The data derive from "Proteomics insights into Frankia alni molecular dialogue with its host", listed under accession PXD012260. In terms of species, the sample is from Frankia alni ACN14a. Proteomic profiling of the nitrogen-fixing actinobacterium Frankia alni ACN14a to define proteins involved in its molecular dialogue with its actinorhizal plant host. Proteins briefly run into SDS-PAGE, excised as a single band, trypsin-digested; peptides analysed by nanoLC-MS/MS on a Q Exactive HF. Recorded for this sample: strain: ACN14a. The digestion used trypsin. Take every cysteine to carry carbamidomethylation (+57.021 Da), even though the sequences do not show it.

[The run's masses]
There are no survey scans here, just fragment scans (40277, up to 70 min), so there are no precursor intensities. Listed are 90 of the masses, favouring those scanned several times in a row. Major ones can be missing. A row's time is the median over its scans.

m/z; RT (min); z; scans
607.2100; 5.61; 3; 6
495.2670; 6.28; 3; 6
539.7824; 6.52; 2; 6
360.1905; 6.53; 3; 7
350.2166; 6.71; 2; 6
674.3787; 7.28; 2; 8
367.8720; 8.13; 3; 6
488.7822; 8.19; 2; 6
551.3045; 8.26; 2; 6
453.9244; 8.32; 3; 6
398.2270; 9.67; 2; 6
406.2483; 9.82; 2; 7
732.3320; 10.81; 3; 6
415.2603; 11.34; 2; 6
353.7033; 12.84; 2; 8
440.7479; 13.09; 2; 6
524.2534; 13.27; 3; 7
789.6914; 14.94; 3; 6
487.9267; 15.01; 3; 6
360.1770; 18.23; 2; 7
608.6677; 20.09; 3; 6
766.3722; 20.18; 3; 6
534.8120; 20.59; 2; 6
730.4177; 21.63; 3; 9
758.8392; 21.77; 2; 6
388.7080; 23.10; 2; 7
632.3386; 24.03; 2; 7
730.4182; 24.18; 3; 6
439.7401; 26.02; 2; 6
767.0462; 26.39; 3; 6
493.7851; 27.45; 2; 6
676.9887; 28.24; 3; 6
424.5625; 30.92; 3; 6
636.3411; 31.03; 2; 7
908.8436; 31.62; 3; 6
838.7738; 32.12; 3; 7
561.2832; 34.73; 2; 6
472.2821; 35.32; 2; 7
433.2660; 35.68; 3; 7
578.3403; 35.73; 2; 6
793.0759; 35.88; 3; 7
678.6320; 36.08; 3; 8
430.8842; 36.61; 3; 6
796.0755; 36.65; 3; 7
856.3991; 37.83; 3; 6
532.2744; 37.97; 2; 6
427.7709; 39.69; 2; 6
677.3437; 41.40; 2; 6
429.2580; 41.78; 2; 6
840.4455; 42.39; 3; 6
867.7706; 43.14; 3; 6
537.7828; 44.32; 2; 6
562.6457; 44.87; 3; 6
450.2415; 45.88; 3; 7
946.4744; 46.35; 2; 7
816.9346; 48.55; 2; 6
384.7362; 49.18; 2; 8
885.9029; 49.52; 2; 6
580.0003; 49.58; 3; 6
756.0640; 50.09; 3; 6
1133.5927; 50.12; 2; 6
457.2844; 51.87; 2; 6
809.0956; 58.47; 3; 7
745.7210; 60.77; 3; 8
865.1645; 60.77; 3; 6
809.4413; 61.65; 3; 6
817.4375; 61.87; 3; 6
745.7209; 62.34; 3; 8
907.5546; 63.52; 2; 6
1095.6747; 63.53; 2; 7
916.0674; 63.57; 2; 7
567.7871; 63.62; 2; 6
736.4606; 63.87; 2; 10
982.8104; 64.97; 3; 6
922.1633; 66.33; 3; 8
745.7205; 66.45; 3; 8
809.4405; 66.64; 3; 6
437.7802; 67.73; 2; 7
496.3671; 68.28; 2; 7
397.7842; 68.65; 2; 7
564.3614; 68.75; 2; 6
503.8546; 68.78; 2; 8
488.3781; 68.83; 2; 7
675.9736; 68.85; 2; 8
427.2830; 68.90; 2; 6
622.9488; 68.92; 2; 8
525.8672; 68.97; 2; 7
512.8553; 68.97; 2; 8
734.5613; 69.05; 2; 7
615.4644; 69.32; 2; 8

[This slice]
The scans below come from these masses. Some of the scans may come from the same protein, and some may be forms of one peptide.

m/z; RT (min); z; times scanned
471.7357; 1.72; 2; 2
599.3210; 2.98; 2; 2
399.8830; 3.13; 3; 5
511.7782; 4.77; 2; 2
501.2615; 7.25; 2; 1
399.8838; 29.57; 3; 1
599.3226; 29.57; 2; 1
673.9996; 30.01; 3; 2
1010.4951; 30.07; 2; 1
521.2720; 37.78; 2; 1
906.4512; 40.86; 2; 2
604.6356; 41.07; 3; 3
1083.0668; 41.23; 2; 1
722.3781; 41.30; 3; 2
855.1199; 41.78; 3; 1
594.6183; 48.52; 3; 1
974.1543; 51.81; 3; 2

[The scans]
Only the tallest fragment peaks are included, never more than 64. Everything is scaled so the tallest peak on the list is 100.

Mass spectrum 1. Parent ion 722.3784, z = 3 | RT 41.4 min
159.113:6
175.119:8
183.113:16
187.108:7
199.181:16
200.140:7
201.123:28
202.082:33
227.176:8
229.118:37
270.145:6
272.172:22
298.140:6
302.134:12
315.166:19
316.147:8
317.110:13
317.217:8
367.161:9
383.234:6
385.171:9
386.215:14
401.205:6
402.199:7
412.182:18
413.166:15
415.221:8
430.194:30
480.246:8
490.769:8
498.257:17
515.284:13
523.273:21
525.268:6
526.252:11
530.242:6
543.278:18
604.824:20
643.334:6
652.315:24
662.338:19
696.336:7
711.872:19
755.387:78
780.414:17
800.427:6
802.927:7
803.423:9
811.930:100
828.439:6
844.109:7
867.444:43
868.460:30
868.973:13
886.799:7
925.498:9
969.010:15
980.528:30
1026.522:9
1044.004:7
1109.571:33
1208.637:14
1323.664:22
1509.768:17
Assignment: LDSNIISVDVELSKEHNPR
Match confidence: confident, 99%
Peak annotations:
  811.93 y14^2+
  755.39 y13^2+
  867.44 y7
  229.12 b2
  202.08 int(SN)
  1109.57 y9
  430.19 b4
  980.53 y8
  201.12 a2
  652.32 y5
  1323.66 y11
  272.17 y2
  523.27 y4
  604.82 y10^2+
  711.87 y12^2+
  662.34 y11^2+
  315.17 int(SNI)
  543.28 b5
  412.18 b4-H2O
  780.41 y6
  1509.77 y13
  199.18 int(II-CO)
  413.17 b4-NH3
  969.01 y17^2+
  386.22 y3
  1208.64 y10
  515.28 a5
  317.11 int(DSN)
  302.13 int(SVD)
  526.25 b5-NH3
  925.50 y16^2+
  803.42 y14-NH3^2+
  1026.52 y18^2+
  175.12 y1
  415.22 int(ISVD)
  227.18 int(II)
  316.15 b3
  490.77 y8^2+
  802.93 y14-H2O^2+
  187.11 int(SV)
  402.20 a4
  401.21 int(SVDV)
  298.14 b3-H2O
  525.27 b5-H2O
  159.11 int(SV-CO)

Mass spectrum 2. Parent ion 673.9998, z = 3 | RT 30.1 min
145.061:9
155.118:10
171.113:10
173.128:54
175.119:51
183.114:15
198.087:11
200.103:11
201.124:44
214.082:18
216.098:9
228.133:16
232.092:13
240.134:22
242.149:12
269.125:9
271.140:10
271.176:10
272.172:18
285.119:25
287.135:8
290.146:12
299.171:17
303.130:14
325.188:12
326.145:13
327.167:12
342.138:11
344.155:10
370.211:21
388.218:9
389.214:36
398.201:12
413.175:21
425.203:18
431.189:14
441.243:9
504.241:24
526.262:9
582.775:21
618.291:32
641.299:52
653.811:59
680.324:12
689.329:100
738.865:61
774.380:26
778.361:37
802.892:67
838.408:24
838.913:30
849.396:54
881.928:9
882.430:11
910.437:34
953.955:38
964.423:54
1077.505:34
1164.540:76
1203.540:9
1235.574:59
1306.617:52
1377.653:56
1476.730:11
Assignment: LSGSAGAVAAASLDAHHDVDR
Match confidence: confident, 99%
Peak annotations:
  689.33 y13^2+
  1164.54 y10
  802.89 y16^2+
  738.87 y14^2+
  1235.57 y11
  653.81 y12^2+
  1377.65 y13
  173.13 a2
  849.40 y7
  964.42 y8
  1306.62 y12
  641.30 y5
  175.12 y1
  201.12 b2
  953.96 y20^2+
  778.36 y6
  389.21 y3
  910.44 y19^2+
  1077.51 y9
  618.29 y11^2+
  838.91 y17^2+ iso1
  774.38 y15^2+
  838.41 y17^2+
  504.24 y4
  240.13 b3-H2O
  582.78 y10^2+
  214.08 int(SGS-H2O)
  425.20 y7^2+
  299.17 int(AGAV)
  228.13 int(GAV)
  183.11 b2-H2O
  303.13 int(SGSA)
  232.09 int(SGS)
  680.32 y13-H2O^2+
  398.20 b5-H2O
  290.15 y2
  242.15 int(AVA)
  327.17 b4-H2O
  200.10 int(AGA)
  198.09 int(GSA-H2O)
  882.43 y18^2+ iso1
  1476.73 y14
  171.11 int(AV)
  216.10 int(GSA)
  145.06 int(SG)
  881.93 y18^2+
  526.26 b7-H2O
  287.14 int(SAGA)

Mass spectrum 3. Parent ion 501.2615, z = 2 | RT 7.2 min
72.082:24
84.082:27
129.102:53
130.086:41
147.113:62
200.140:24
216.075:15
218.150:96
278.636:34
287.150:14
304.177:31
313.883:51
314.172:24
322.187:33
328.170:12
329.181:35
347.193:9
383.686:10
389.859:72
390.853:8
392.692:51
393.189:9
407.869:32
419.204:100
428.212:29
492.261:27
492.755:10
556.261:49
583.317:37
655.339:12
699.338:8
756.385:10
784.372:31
Assignment: FRN(+0.98)HVEAK
Match confidence: confident, 99%
Peak annotations:
  419.20 b3
  218.15 y2
  147.11 y1
  129.10 y1-H2O
  392.69 b6^2+
  556.26 b4
  130.09 y1-NH3
  583.32 y5
  329.18 y3-H2O
  278.64 b4^2+
  304.18 b2
  784.37 b6
  428.21 b7^2+
  492.26 precursor-H2O^2+
  84.08 K-NH3 immonium
  72.08 V immonium
  200.14 y2-H2O
  287.15 b2-NH3
  655.34 b5
  328.17 b5^2+
  492.76 precursor-NH3^2+
  756.39 a6
  383.69 b6-H2O^2+
  347.19 y3

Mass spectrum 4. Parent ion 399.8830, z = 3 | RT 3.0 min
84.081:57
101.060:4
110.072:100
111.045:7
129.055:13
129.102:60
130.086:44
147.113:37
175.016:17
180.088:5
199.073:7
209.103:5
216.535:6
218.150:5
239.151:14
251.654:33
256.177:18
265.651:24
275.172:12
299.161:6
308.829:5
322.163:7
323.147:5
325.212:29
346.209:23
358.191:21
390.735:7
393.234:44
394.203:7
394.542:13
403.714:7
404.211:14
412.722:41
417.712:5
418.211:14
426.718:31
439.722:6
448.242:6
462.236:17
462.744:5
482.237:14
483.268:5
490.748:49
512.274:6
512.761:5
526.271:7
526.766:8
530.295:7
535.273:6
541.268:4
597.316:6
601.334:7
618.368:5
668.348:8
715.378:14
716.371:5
Assignment: VRHHANHAGAK
Match confidence: confident, 99%
Peak annotations:
  110.07 H immonium
  129.10 y1-H2O
  84.08 K-NH3 immonium
  490.75 b9^2+
  130.09 y1-NH3
  393.23 b3
  147.11 y1
  426.72 b7^2+
  265.65 b4^2+
  346.21 y4
  358.19 b6^2+
  256.18 b2
  462.24 b8^2+
  239.15 b2-NH3
  715.38 b6
  418.21 b7-NH3^2+
  482.24 b9-NH3^2+
  275.17 y3
  668.35 y7
  530.30 b4
  394.20 precursor-NH3^3+
  526.27 b10^2+
  601.33 b5
  597.32 y6
  299.16 y6^2+
  417.71 b7-H2O^2+
  483.27 y5
  218.15 y2
  209.10 int(HA)
  323.15 int(HAN)
  541.27 y10-NH3^2+

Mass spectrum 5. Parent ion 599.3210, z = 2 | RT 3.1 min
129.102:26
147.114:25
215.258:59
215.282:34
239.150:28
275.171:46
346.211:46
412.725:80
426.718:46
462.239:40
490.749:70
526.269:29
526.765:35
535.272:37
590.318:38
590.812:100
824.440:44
The same neutral mass as scan 4, at another charge and at about the same time. Shared peaks include scan 4's b7^2+, b8^2+, b9^2+, b10^2+, y1, y3 and y4.
Assignment: VRHHANHAGAK
Match confidence: probable, 90%
Peak annotations:
  590.81 precursor-NH3^2+
  490.75 b9^2+
  426.72 b7^2+
  275.17 y3
  346.21 y4
  462.24 b8^2+
  590.32 precursor-H2O^2+
  526.27 b10^2+
  239.15 b2-NH3
  129.10 y1-H2O
  147.11 y1

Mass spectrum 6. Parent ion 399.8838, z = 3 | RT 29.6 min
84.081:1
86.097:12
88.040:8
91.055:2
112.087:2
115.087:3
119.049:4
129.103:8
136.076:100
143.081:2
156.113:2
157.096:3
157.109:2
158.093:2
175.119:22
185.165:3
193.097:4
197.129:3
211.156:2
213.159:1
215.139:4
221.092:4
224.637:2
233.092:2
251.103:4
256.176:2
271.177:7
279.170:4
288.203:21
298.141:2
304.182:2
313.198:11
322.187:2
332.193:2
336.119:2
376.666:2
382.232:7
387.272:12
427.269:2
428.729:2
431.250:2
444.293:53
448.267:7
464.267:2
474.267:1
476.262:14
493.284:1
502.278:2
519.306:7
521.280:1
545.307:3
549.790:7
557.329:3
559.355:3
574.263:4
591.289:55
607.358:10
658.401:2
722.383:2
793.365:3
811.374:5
Assignment: RVGYDYGVIR
Match confidence: confident, 99%
Peak annotations:
  136.08 Y immonium
  591.29 b5
  444.29 y4
  175.12 y1
  288.20 y2
  476.26 b4
  86.10 L/I immonium
  387.27 y3
  313.20 b3
  607.36 y5
  88.04 D immonium
  129.10 int(VG-CO)
  448.27 a4
  271.18 y2-NH3
  811.37 b7
  221.09 int(GY)
  574.26 b5-NH3
  193.10 int(GY-CO)
  793.37 b7-H2O
  185.17 int(VI-CO)
  157.10 int(VG)
  158.09 y1-NH3
  112.09 R-NH3 immonium
  256.18 b2
  722.38 y6
  427.27 y4-NH3
  304.18 y5^2+
  157.11 y1-H2O
  336.12 int(GYD)
  213.16 int(VI)

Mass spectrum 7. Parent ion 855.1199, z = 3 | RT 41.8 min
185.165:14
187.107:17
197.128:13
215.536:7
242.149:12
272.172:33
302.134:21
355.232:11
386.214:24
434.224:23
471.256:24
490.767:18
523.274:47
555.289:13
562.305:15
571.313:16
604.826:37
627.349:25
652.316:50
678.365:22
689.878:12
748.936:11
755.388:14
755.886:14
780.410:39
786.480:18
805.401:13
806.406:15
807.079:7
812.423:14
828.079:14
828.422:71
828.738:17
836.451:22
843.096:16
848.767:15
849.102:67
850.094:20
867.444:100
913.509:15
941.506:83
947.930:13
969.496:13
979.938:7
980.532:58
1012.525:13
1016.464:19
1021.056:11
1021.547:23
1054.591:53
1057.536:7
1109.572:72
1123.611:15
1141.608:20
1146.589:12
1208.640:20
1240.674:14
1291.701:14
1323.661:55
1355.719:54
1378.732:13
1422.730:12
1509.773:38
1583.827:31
Relative to scan 1, this peptide measures about 398.22 Da heavier. Recurring here: that scan's y8, y8^2+, y9, y10, y10^2+, y11, y13 and y13^2+. Shifted by that mass: scan 1's b2 to 627.35 (b5 here), b4 to 828.42 (b7 here), b5 to 941.51 (b8 here).
Assignment: LERLDSNIISVDVELSKEHNPR
Match confidence: confident, 99%
Peak annotations:
  867.44 y7
  941.51 b8
  1109.57 y9
  828.42 b7
  980.53 y8
  1323.66 y11
  1355.72 b12
  1054.59 b9
  652.32 y5
  523.27 y4
  780.41 y6
  1509.77 y13
  604.83 y10^2+
  272.17 y2
  1583.83 b14
  627.35 b5
  386.21 y3
  471.26 b8^2+
  434.22 y7^2+
  678.37 b12^2+
  302.13 int(SVD)
  1208.64 y10
  490.77 y8^2+
  187.11 int(SV)
  571.31 b10^2+
  562.31 b10-H2O^2+
  1123.61 b10-H2O
  913.51 a8
  755.89 y13^2+ iso1
  755.39 y13^2+
  1012.53 b18-NH3^2+
  555.29 y9^2+
  1146.59 b20^2+
  1422.73 y12
  1021.06 b18^2+

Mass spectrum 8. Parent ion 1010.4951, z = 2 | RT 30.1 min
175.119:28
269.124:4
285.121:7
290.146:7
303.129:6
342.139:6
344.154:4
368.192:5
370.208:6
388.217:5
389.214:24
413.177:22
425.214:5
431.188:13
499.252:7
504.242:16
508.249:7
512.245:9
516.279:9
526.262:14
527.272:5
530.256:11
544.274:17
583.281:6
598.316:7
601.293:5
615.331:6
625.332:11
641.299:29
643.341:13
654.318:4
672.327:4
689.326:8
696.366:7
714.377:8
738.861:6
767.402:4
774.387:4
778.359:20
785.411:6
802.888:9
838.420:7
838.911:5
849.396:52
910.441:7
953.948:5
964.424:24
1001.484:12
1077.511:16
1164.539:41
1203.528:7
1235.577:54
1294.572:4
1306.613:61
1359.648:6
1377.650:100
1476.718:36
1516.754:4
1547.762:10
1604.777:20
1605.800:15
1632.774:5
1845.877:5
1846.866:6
Same neutral mass as scan 2, at another charge and at about the same time. The peaks in common include scan 2's y13, y13^2+, y14, y14^2+, y15^2+, y16^2+, y19^2+ and y20^2+.
Assignment: LSGSAGAVAAASLDAHHDVDR
Match confidence: confident, 99%
Peak annotations:
  1377.65 y13
  1306.61 y12
  1235.58 y11
  849.40 y7
  1164.54 y10
  1476.72 y14
  641.30 y5
  175.12 y1
  389.21 y3
  964.42 y8
  1604.78 y16
  778.36 y6
  544.27 b7
  1077.51 y9
  504.24 y4
  526.26 b7-H2O
  643.34 b8
  1001.48 precursor-H2O^2+
  625.33 b8-H2O
  1547.76 y15
  516.28 a7
  802.89 y16^2+
  714.38 b9
  689.33 y13^2+
  290.15 y2
  696.37 b9-H2O
  910.44 y19^2+
  738.86 y14^2+
  785.41 b10
  303.13 int(SGSA)
  1359.65 y13-H2O
  1846.87 b20 iso1
  1845.88 b20
  953.95 y20^2+
  774.39 y15^2+
  767.40 b10-H2O
  1516.75 b17

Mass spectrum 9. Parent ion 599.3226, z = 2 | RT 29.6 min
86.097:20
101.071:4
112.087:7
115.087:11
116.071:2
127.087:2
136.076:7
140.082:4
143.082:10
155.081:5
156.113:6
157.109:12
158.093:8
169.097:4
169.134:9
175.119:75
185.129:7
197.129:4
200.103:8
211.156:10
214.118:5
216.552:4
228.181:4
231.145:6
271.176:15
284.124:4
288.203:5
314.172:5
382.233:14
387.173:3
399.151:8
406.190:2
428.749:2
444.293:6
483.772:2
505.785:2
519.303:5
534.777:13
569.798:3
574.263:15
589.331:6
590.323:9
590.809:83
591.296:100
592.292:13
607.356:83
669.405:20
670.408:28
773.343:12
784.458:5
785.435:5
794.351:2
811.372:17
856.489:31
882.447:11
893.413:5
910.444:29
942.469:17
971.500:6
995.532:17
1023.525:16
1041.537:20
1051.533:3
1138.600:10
Same neutral mass as scan 6, at another charge and at about the same time. Shared peaks include scan 6's b7, y1, y2, y4 and y5.
Assignment: RVGYDYGVIR
Match confidence: confident, 99%
Peak annotations:
  590.81 precursor-NH3^2+
  607.36 y5
  175.12 y1
  910.44 b8
  86.10 L/I immonium
  1041.54 y9
  995.53 a9
  811.37 b7
  942.47 y8
  1023.53 b9
  271.18 y2-NH3
  574.26 b5-NH3
  157.11 y1-H2O
  882.45 a8
  590.32 precursor-H2O^2+
  158.09 y1-NH3
  112.09 R-NH3 immonium
  136.08 Y immonium
  444.29 y4
  893.41 b8-NH3
  288.20 y2
  228.18 a2
  794.35 b7-NH3
  406.19 b7^2+

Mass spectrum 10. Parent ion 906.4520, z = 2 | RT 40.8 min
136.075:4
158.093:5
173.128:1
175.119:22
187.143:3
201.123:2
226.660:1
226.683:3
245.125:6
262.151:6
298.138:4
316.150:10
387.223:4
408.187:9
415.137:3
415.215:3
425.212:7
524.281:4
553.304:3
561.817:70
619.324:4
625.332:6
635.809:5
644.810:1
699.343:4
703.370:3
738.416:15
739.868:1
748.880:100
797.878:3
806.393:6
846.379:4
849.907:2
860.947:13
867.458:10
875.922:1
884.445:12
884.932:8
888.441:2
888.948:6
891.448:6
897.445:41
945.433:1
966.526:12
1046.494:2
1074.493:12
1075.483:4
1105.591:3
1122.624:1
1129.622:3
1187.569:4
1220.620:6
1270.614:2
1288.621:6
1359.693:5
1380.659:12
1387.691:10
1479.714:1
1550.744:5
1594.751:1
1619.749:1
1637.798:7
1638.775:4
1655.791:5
Assignment: LSDVCDRVELTVYSR
Match confidence: confident, 99%
Peak annotations:
  748.88 y12^2+
  561.82 y9^2+
  897.45 precursor-H2O^2+
  175.12 y1
  738.42 y6
  1380.66 y11-NH3
  966.53 y8
  1074.49 b9
  1387.69 b12
  867.46 y7
  316.15 b3
  408.19 y3-NH3
  425.21 y3
  1637.80 b14
  806.39 y13^2+
  245.13 y2-NH3
  1288.62 b11
  625.33 y5
  1220.62 y10-NH3
  262.15 y2
  1359.69 a12
  635.81 b11-H2O^2+
  1550.74 b13
  158.09 y1-NH3
  846.38 b7
  136.08 Y immonium
  387.22 a4
  619.32 y10^2+
  298.14 b3-H2O
  524.28 y4
  1187.57 b10
  699.34 y11^2+
  553.30 y9-NH3^2+
  797.88 y13-NH3^2+
  1105.59 y9-NH3
  415.22 b4
  1046.49 a9
  201.12 b2
  849.91 y14^2+
  1270.61 b11-H2O
  1619.75 b14-H2O
  739.87 y12-H2O^2+
  173.13 a2
  945.43 b8
  1594.75 y13-NH3
  644.81 b11^2+
  1122.62 y9
  1479.71 y12-NH3

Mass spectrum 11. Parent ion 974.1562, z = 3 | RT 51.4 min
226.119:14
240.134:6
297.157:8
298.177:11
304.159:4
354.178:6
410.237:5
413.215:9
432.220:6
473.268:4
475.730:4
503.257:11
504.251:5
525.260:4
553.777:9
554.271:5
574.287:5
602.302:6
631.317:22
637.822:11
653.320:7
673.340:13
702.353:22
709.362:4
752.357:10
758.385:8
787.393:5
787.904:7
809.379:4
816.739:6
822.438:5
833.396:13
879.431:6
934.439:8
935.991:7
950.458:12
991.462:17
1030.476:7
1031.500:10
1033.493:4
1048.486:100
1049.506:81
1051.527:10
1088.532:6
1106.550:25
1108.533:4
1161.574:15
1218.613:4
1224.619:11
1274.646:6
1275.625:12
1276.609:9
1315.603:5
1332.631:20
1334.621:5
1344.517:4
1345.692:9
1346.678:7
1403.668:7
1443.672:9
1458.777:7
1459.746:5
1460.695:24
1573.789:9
Assignment: TPVPGNSPEAVGPAALGAGNIGGTMAGAAQER selected as M+2
Match confidence: confident, 99%
Peak annotations:
  1048.49 y11
  1106.55 b12
  1460.70 y16
  631.32 y6
  702.35 y7
  1332.63 y14
  991.46 y10
  1161.57 y12
  226.12 int(GPA)
  833.40 y8
  1275.63 y13
  950.46 b10
  503.26 y4
  298.18 b3
  1031.50 b11-H2O
  1443.67 y16-NH3
  1345.69 b15
  1573.79 y17
  934.44 y9
  297.16 int(GPAA)
  653.32 b7
  1030.48 y11-H2O
  1458.78 b16
  1403.67 y15
  240.13 int(PAA)
  432.22 y3
  879.43 b9
  1088.53 b12-H2O
  1274.65 b14
  574.29 y5
  787.39 y17^2+
  1315.60 y14-NH3
  410.24 int(PAALG)
  304.16 y2

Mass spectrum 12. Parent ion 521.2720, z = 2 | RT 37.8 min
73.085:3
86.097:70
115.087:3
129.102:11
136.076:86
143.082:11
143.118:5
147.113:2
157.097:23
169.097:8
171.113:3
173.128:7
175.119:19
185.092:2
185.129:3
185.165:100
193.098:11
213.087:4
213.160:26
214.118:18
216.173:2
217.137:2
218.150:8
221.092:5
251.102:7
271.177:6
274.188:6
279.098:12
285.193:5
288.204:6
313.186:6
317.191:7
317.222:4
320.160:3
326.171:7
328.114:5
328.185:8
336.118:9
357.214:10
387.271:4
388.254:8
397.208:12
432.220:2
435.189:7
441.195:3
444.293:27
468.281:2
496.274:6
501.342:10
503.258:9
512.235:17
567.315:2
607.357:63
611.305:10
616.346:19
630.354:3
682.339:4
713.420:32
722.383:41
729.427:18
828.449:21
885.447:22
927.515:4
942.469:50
Compared with scan 6, this peptide measures about 156.10 Da lighter. The peaks in common include that scan's y1, y2, y3, y4, y5 and y6. Moved by the same mass: scan 6's b3 to 157.10 (b2 here), b4 to 320.16 (b3 here), b5 to 435.19 (b4 here).
Assignment: VGYDYGVIR
Match confidence: confident, 99%
Peak annotations:
  136.08 Y immonium
  86.10 L/I immonium
  607.36 y5
  942.47 y8
  722.38 y6
  444.29 y4
  157.10 b2
  885.45 y7
  175.12 y1
  279.10 int(YD)
  129.10 a2
  193.10 int(GY-CO)
  336.12 int(GYD)
  251.10 int(YD-CO)
  435.19 b4
  288.20 y2
  271.18 y2-NH3
  221.09 int(GY)
  387.27 y3
  320.16 b3
Another precursor seems to contribute: LVDPDLAVAK (2+, m/z 520.80): y1 147.11, b2 213.16, y2 218.15, b3 328.19, y4 388.25, y5 501.34, y7 713.42, y8 828.45, y9 927.52

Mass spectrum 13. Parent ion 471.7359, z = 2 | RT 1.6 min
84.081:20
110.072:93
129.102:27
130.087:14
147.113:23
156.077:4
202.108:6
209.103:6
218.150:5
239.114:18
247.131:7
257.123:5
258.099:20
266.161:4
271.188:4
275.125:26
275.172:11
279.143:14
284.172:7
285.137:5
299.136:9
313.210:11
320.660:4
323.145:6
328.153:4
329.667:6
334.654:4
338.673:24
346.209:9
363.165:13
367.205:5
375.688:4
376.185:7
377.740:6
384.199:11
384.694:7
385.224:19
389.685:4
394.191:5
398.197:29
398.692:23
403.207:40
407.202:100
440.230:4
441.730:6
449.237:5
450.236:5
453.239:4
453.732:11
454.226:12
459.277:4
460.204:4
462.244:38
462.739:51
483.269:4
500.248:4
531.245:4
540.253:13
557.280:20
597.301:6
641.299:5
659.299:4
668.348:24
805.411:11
Relative to scan 4, this peptide measures about 255.17 Da lighter. Shared peaks include scan 4's y1, y2, y3, y4, y5 and y7. Moved by the same mass, divided by the ion's charge: scan 4's b4 to 275.13 (b2 here), b6 to 460.20 (b4 here), b7^2+ to 299.14 (b5^2+ here), b8^2+ to 334.65 (b6^2+ here), b9^2+ to 363.17 (b7^2+ here).
Assignment: HHANHAGAK
Match confidence: confident, 99%
Peak annotations:
  110.07 H immonium
  403.21 y8^2+
  129.10 y1-H2O
  275.13 b2
  668.35 y7
  147.11 y1
  84.08 K-NH3 immonium
  130.09 y1-NH3
  363.17 b7^2+
  275.17 y3
  805.41 y8
  346.21 y4
  299.14 b5^2+
  247.13 a2
  323.15 int(HAN)
  218.15 y2
  483.27 y5
  328.15 b3-H2O
  334.65 b6^2+
  460.20 b4

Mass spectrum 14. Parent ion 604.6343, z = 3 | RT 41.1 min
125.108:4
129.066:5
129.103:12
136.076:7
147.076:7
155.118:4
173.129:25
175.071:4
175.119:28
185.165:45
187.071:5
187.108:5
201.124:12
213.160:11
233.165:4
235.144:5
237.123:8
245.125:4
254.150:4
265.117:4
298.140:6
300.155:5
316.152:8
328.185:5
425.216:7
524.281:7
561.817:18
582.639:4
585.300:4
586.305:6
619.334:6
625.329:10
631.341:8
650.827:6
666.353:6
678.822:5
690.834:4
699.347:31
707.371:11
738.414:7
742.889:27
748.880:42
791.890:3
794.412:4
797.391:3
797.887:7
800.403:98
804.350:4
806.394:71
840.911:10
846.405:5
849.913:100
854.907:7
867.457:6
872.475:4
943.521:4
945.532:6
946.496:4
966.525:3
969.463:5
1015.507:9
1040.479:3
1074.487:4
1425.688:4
Same neutral mass as scan 10, at another charge and at about the same time. Shared peaks include scan 10's y7, y8, y9^2+, y10^2+, y11^2+, y12^2+, y13^2+ and y14^2+.
Assignment: LSDVCDRVELTVYSR
Match confidence: confident, 99%
Peak annotations:
  849.91 y14^2+
  806.39 y13^2+
  748.88 y12^2+
  699.35 y11^2+
  175.12 y1
  173.13 a2
  561.82 y9^2+
  201.12 b2
  840.91 y14-H2O^2+
  625.33 y5
  316.15 b3
  524.28 y4
  738.41 y6
  425.22 y3
  797.89 y13-NH3^2+
  136.08 Y immonium
  619.33 y10^2+
  298.14 b3-H2O
  867.46 y7
  1074.49 b9
  245.13 y2-NH3
  690.83 y11-NH3^2+
  966.53 y8
  797.39 y13-H2O^2+

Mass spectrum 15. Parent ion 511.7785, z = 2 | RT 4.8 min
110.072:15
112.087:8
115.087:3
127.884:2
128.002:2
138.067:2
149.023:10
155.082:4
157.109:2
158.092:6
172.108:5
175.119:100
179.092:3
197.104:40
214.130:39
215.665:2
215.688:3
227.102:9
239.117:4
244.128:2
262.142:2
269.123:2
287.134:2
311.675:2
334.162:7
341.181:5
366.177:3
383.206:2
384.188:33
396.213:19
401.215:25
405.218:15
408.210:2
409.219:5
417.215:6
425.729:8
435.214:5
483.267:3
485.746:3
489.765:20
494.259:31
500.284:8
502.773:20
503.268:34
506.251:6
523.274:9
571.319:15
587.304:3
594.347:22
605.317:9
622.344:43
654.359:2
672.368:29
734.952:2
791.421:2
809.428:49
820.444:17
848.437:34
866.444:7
Assignment: GRHTAVPER
Match confidence: confident, 99%
Peak annotations:
  175.12 y1
  809.43 y7
  622.34 b6
  197.10 b2-NH3
  214.13 b2
  503.27 precursor-NH3^2+
  848.44 b8
  384.19 y3-NH3
  672.37 y6
  401.22 y3
  594.35 a6
  502.77 precursor-H2O^2+
  396.21 y7-H2O^2+
  820.44 a8
  571.32 y5
  405.22 y7^2+
  110.07 H immonium
  605.32 b6-NH3
  227.10 int(PE)
  523.27 b5
  112.09 R-NH3 immonium
  500.28 y4
  334.16 b3-NH3
  158.09 y1-NH3
  506.25 b5-NH3
  409.22 int(HTAV)
  435.21 b4-NH3
  483.27 y8^2+
  287.13 y2-NH3
  654.36 y6-H2O
  157.11 y1-H2O
  791.42 y7-H2O
  262.14 b5^2+
  311.68 b6^2+
  383.21 y3-H2O

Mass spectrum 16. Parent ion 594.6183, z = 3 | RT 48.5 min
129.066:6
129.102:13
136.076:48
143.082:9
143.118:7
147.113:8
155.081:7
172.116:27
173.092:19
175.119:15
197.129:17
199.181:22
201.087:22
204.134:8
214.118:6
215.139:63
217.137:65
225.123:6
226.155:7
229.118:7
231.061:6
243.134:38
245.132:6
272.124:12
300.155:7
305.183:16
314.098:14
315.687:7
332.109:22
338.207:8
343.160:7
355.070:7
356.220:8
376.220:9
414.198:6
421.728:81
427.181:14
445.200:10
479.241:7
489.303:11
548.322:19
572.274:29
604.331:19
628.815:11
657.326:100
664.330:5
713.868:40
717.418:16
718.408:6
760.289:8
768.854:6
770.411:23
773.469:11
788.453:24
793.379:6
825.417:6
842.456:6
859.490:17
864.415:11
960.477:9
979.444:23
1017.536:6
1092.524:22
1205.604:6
Assignment: AEAAAADCYAALDLATGK
Match confidence: confident, 99%
Peak annotations:
  136.08 Y immonium
  788.45 y8
  201.09 b2
  604.33 y6
  173.09 a2
  859.49 y9
  717.42 y7
  305.18 y3
  129.10 y1-H2O
  272.12 b3
  489.30 y5
  376.22 y4
  760.29 b8
  204.13 y2
  147.11 y1
  343.16 b4
  300.16 int(ALD)
  414.20 b5
  214.12 int(AAA)
  842.46 y9-NH3
Another precursor seems to contribute: MIDDTLLDAEEKMEK (3+, m/z 594.28): b2 245.13, y5 664.33, y6 793.38, y7 864.42, y8 979.44, y9 1092.52, y10 1205.60

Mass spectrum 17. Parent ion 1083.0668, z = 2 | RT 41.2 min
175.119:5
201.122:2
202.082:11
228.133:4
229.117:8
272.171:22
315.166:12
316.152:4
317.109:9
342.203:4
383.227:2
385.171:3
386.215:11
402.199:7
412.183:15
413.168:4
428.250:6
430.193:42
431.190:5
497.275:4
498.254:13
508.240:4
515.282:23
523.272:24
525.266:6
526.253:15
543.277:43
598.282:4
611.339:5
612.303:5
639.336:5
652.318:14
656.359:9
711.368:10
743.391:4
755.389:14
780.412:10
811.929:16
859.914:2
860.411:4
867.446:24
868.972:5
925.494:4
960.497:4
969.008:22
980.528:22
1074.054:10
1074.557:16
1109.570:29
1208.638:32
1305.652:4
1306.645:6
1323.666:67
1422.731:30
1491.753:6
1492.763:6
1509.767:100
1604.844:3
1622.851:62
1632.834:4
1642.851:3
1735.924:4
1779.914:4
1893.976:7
The same neutral mass as scan 1, in a different charge state and at about the same time. The peaks in common include that scan's y9, y10, y11, y13, y13^2+, y14^2+, y16^2+ and y17^2+.
Assignment: LDSNIISVDVELSKEHNPR
Match confidence: confident, 99%
Peak annotations:
  1509.77 y13
  1323.67 y11
  1622.85 y14
  543.28 b5
  430.19 b4
  1208.64 y10
  1422.73 y12
  1109.57 y9
  867.45 y7
  523.27 y4
  515.28 a5
  980.53 y8
  272.17 y2
  969.01 y17^2+
  811.93 y14^2+
  1074.56 precursor-NH3^2+
  412.18 b4-H2O
  526.25 b5-NH3
  652.32 y5
  755.39 y13^2+
  315.17 int(SNI)
  202.08 int(SN)
  386.22 y3
  1074.05 precursor-H2O^2+
  780.41 y6
  656.36 b6
  317.11 int(DSN)
  229.12 b2
  402.20 a4
  525.27 b5-H2O
  1492.76 y13-H2O iso1
  1306.65 y11-NH3
  1491.75 y13-H2O
  428.25 int(SNII)
  639.34 b6-NH3
  175.12 y1
  413.17 b4-NH3
  925.49 y16^2+
  960.50 y17-NH3^2+
  316.15 b3
  1305.65 y11-H2O
  1735.92 y15
  743.39 b7
  342.20 int(VEL)
  228.13 int(NI)
  1779.91 b16
  1604.84 y14-H2O
  1642.85 b15
  201.12 a2

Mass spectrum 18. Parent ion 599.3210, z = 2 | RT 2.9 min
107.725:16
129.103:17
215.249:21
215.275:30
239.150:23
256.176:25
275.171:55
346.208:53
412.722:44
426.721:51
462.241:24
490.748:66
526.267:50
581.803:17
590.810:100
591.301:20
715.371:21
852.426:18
Same precursor as scan 5 and at about the same time. The peaks in common include that scan's b7^2+, b8^2+, b9^2+, b10^2+, y3 and y4.
Assignment: VRHHANHAGAK
Match confidence: confident, 99%
Peak annotations:
  590.81 precursor-NH3^2+
  490.75 b9^2+
  275.17 y3
  346.21 y4
  426.72 b7^2+
  526.27 b10^2+
  256.18 b2
  462.24 b8^2+
  239.15 b2-NH3
  715.37 b6
  852.43 b7
  129.10 y1-H2O

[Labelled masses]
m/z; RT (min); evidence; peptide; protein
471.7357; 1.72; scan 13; HHANHAGAK; hpf
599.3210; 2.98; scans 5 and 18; VRHHANHAGAK; hpf
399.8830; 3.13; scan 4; VRHHANHAGAK; hpf
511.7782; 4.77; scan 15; GRHTAVPER; hpf
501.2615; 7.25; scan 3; FRN(+0.98)HVEAK; hpf
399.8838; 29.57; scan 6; RVGYDYGVIR; hpf
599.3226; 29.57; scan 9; RVGYDYGVIR; hpf
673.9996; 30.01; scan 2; LSGSAGAVAAASLDAHHDVDR; hpf
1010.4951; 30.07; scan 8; LSGSAGAVAAASLDAHHDVDR; hpf
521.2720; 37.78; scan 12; VGYDYGVIR; hpf
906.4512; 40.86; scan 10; LSDVCDRVELTVYSR; hpf
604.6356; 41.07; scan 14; LSDVCDRVELTVYSR; hpf
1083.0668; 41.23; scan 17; LDSNIISVDVELSKEHNPR; hpf
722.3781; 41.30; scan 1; LDSNIISVDVELSKEHNPR; hpf
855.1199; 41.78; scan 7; LERLDSNIISVDVELSKEHNPR; hpf
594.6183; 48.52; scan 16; AEAAAADCYAALDLATGK; hpf
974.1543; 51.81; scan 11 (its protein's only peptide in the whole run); TPVPGNSPEAVGPAALGAGNIGGTMAGAAQER selected as M+2; phoD (rests on one peptide)

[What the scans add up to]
- Scans 1, 2, 3, 4, 5, 6, 7, 8, 9, 10, 12, 13, 14, 15, 16, 17 and 18: 11 peptides of Ribosome hibernation promoting factor (hpf, Q0RR58). These scans cover residues 10-26, 30-66, 72-89, 102-112 and 223-253 of its 267 residues.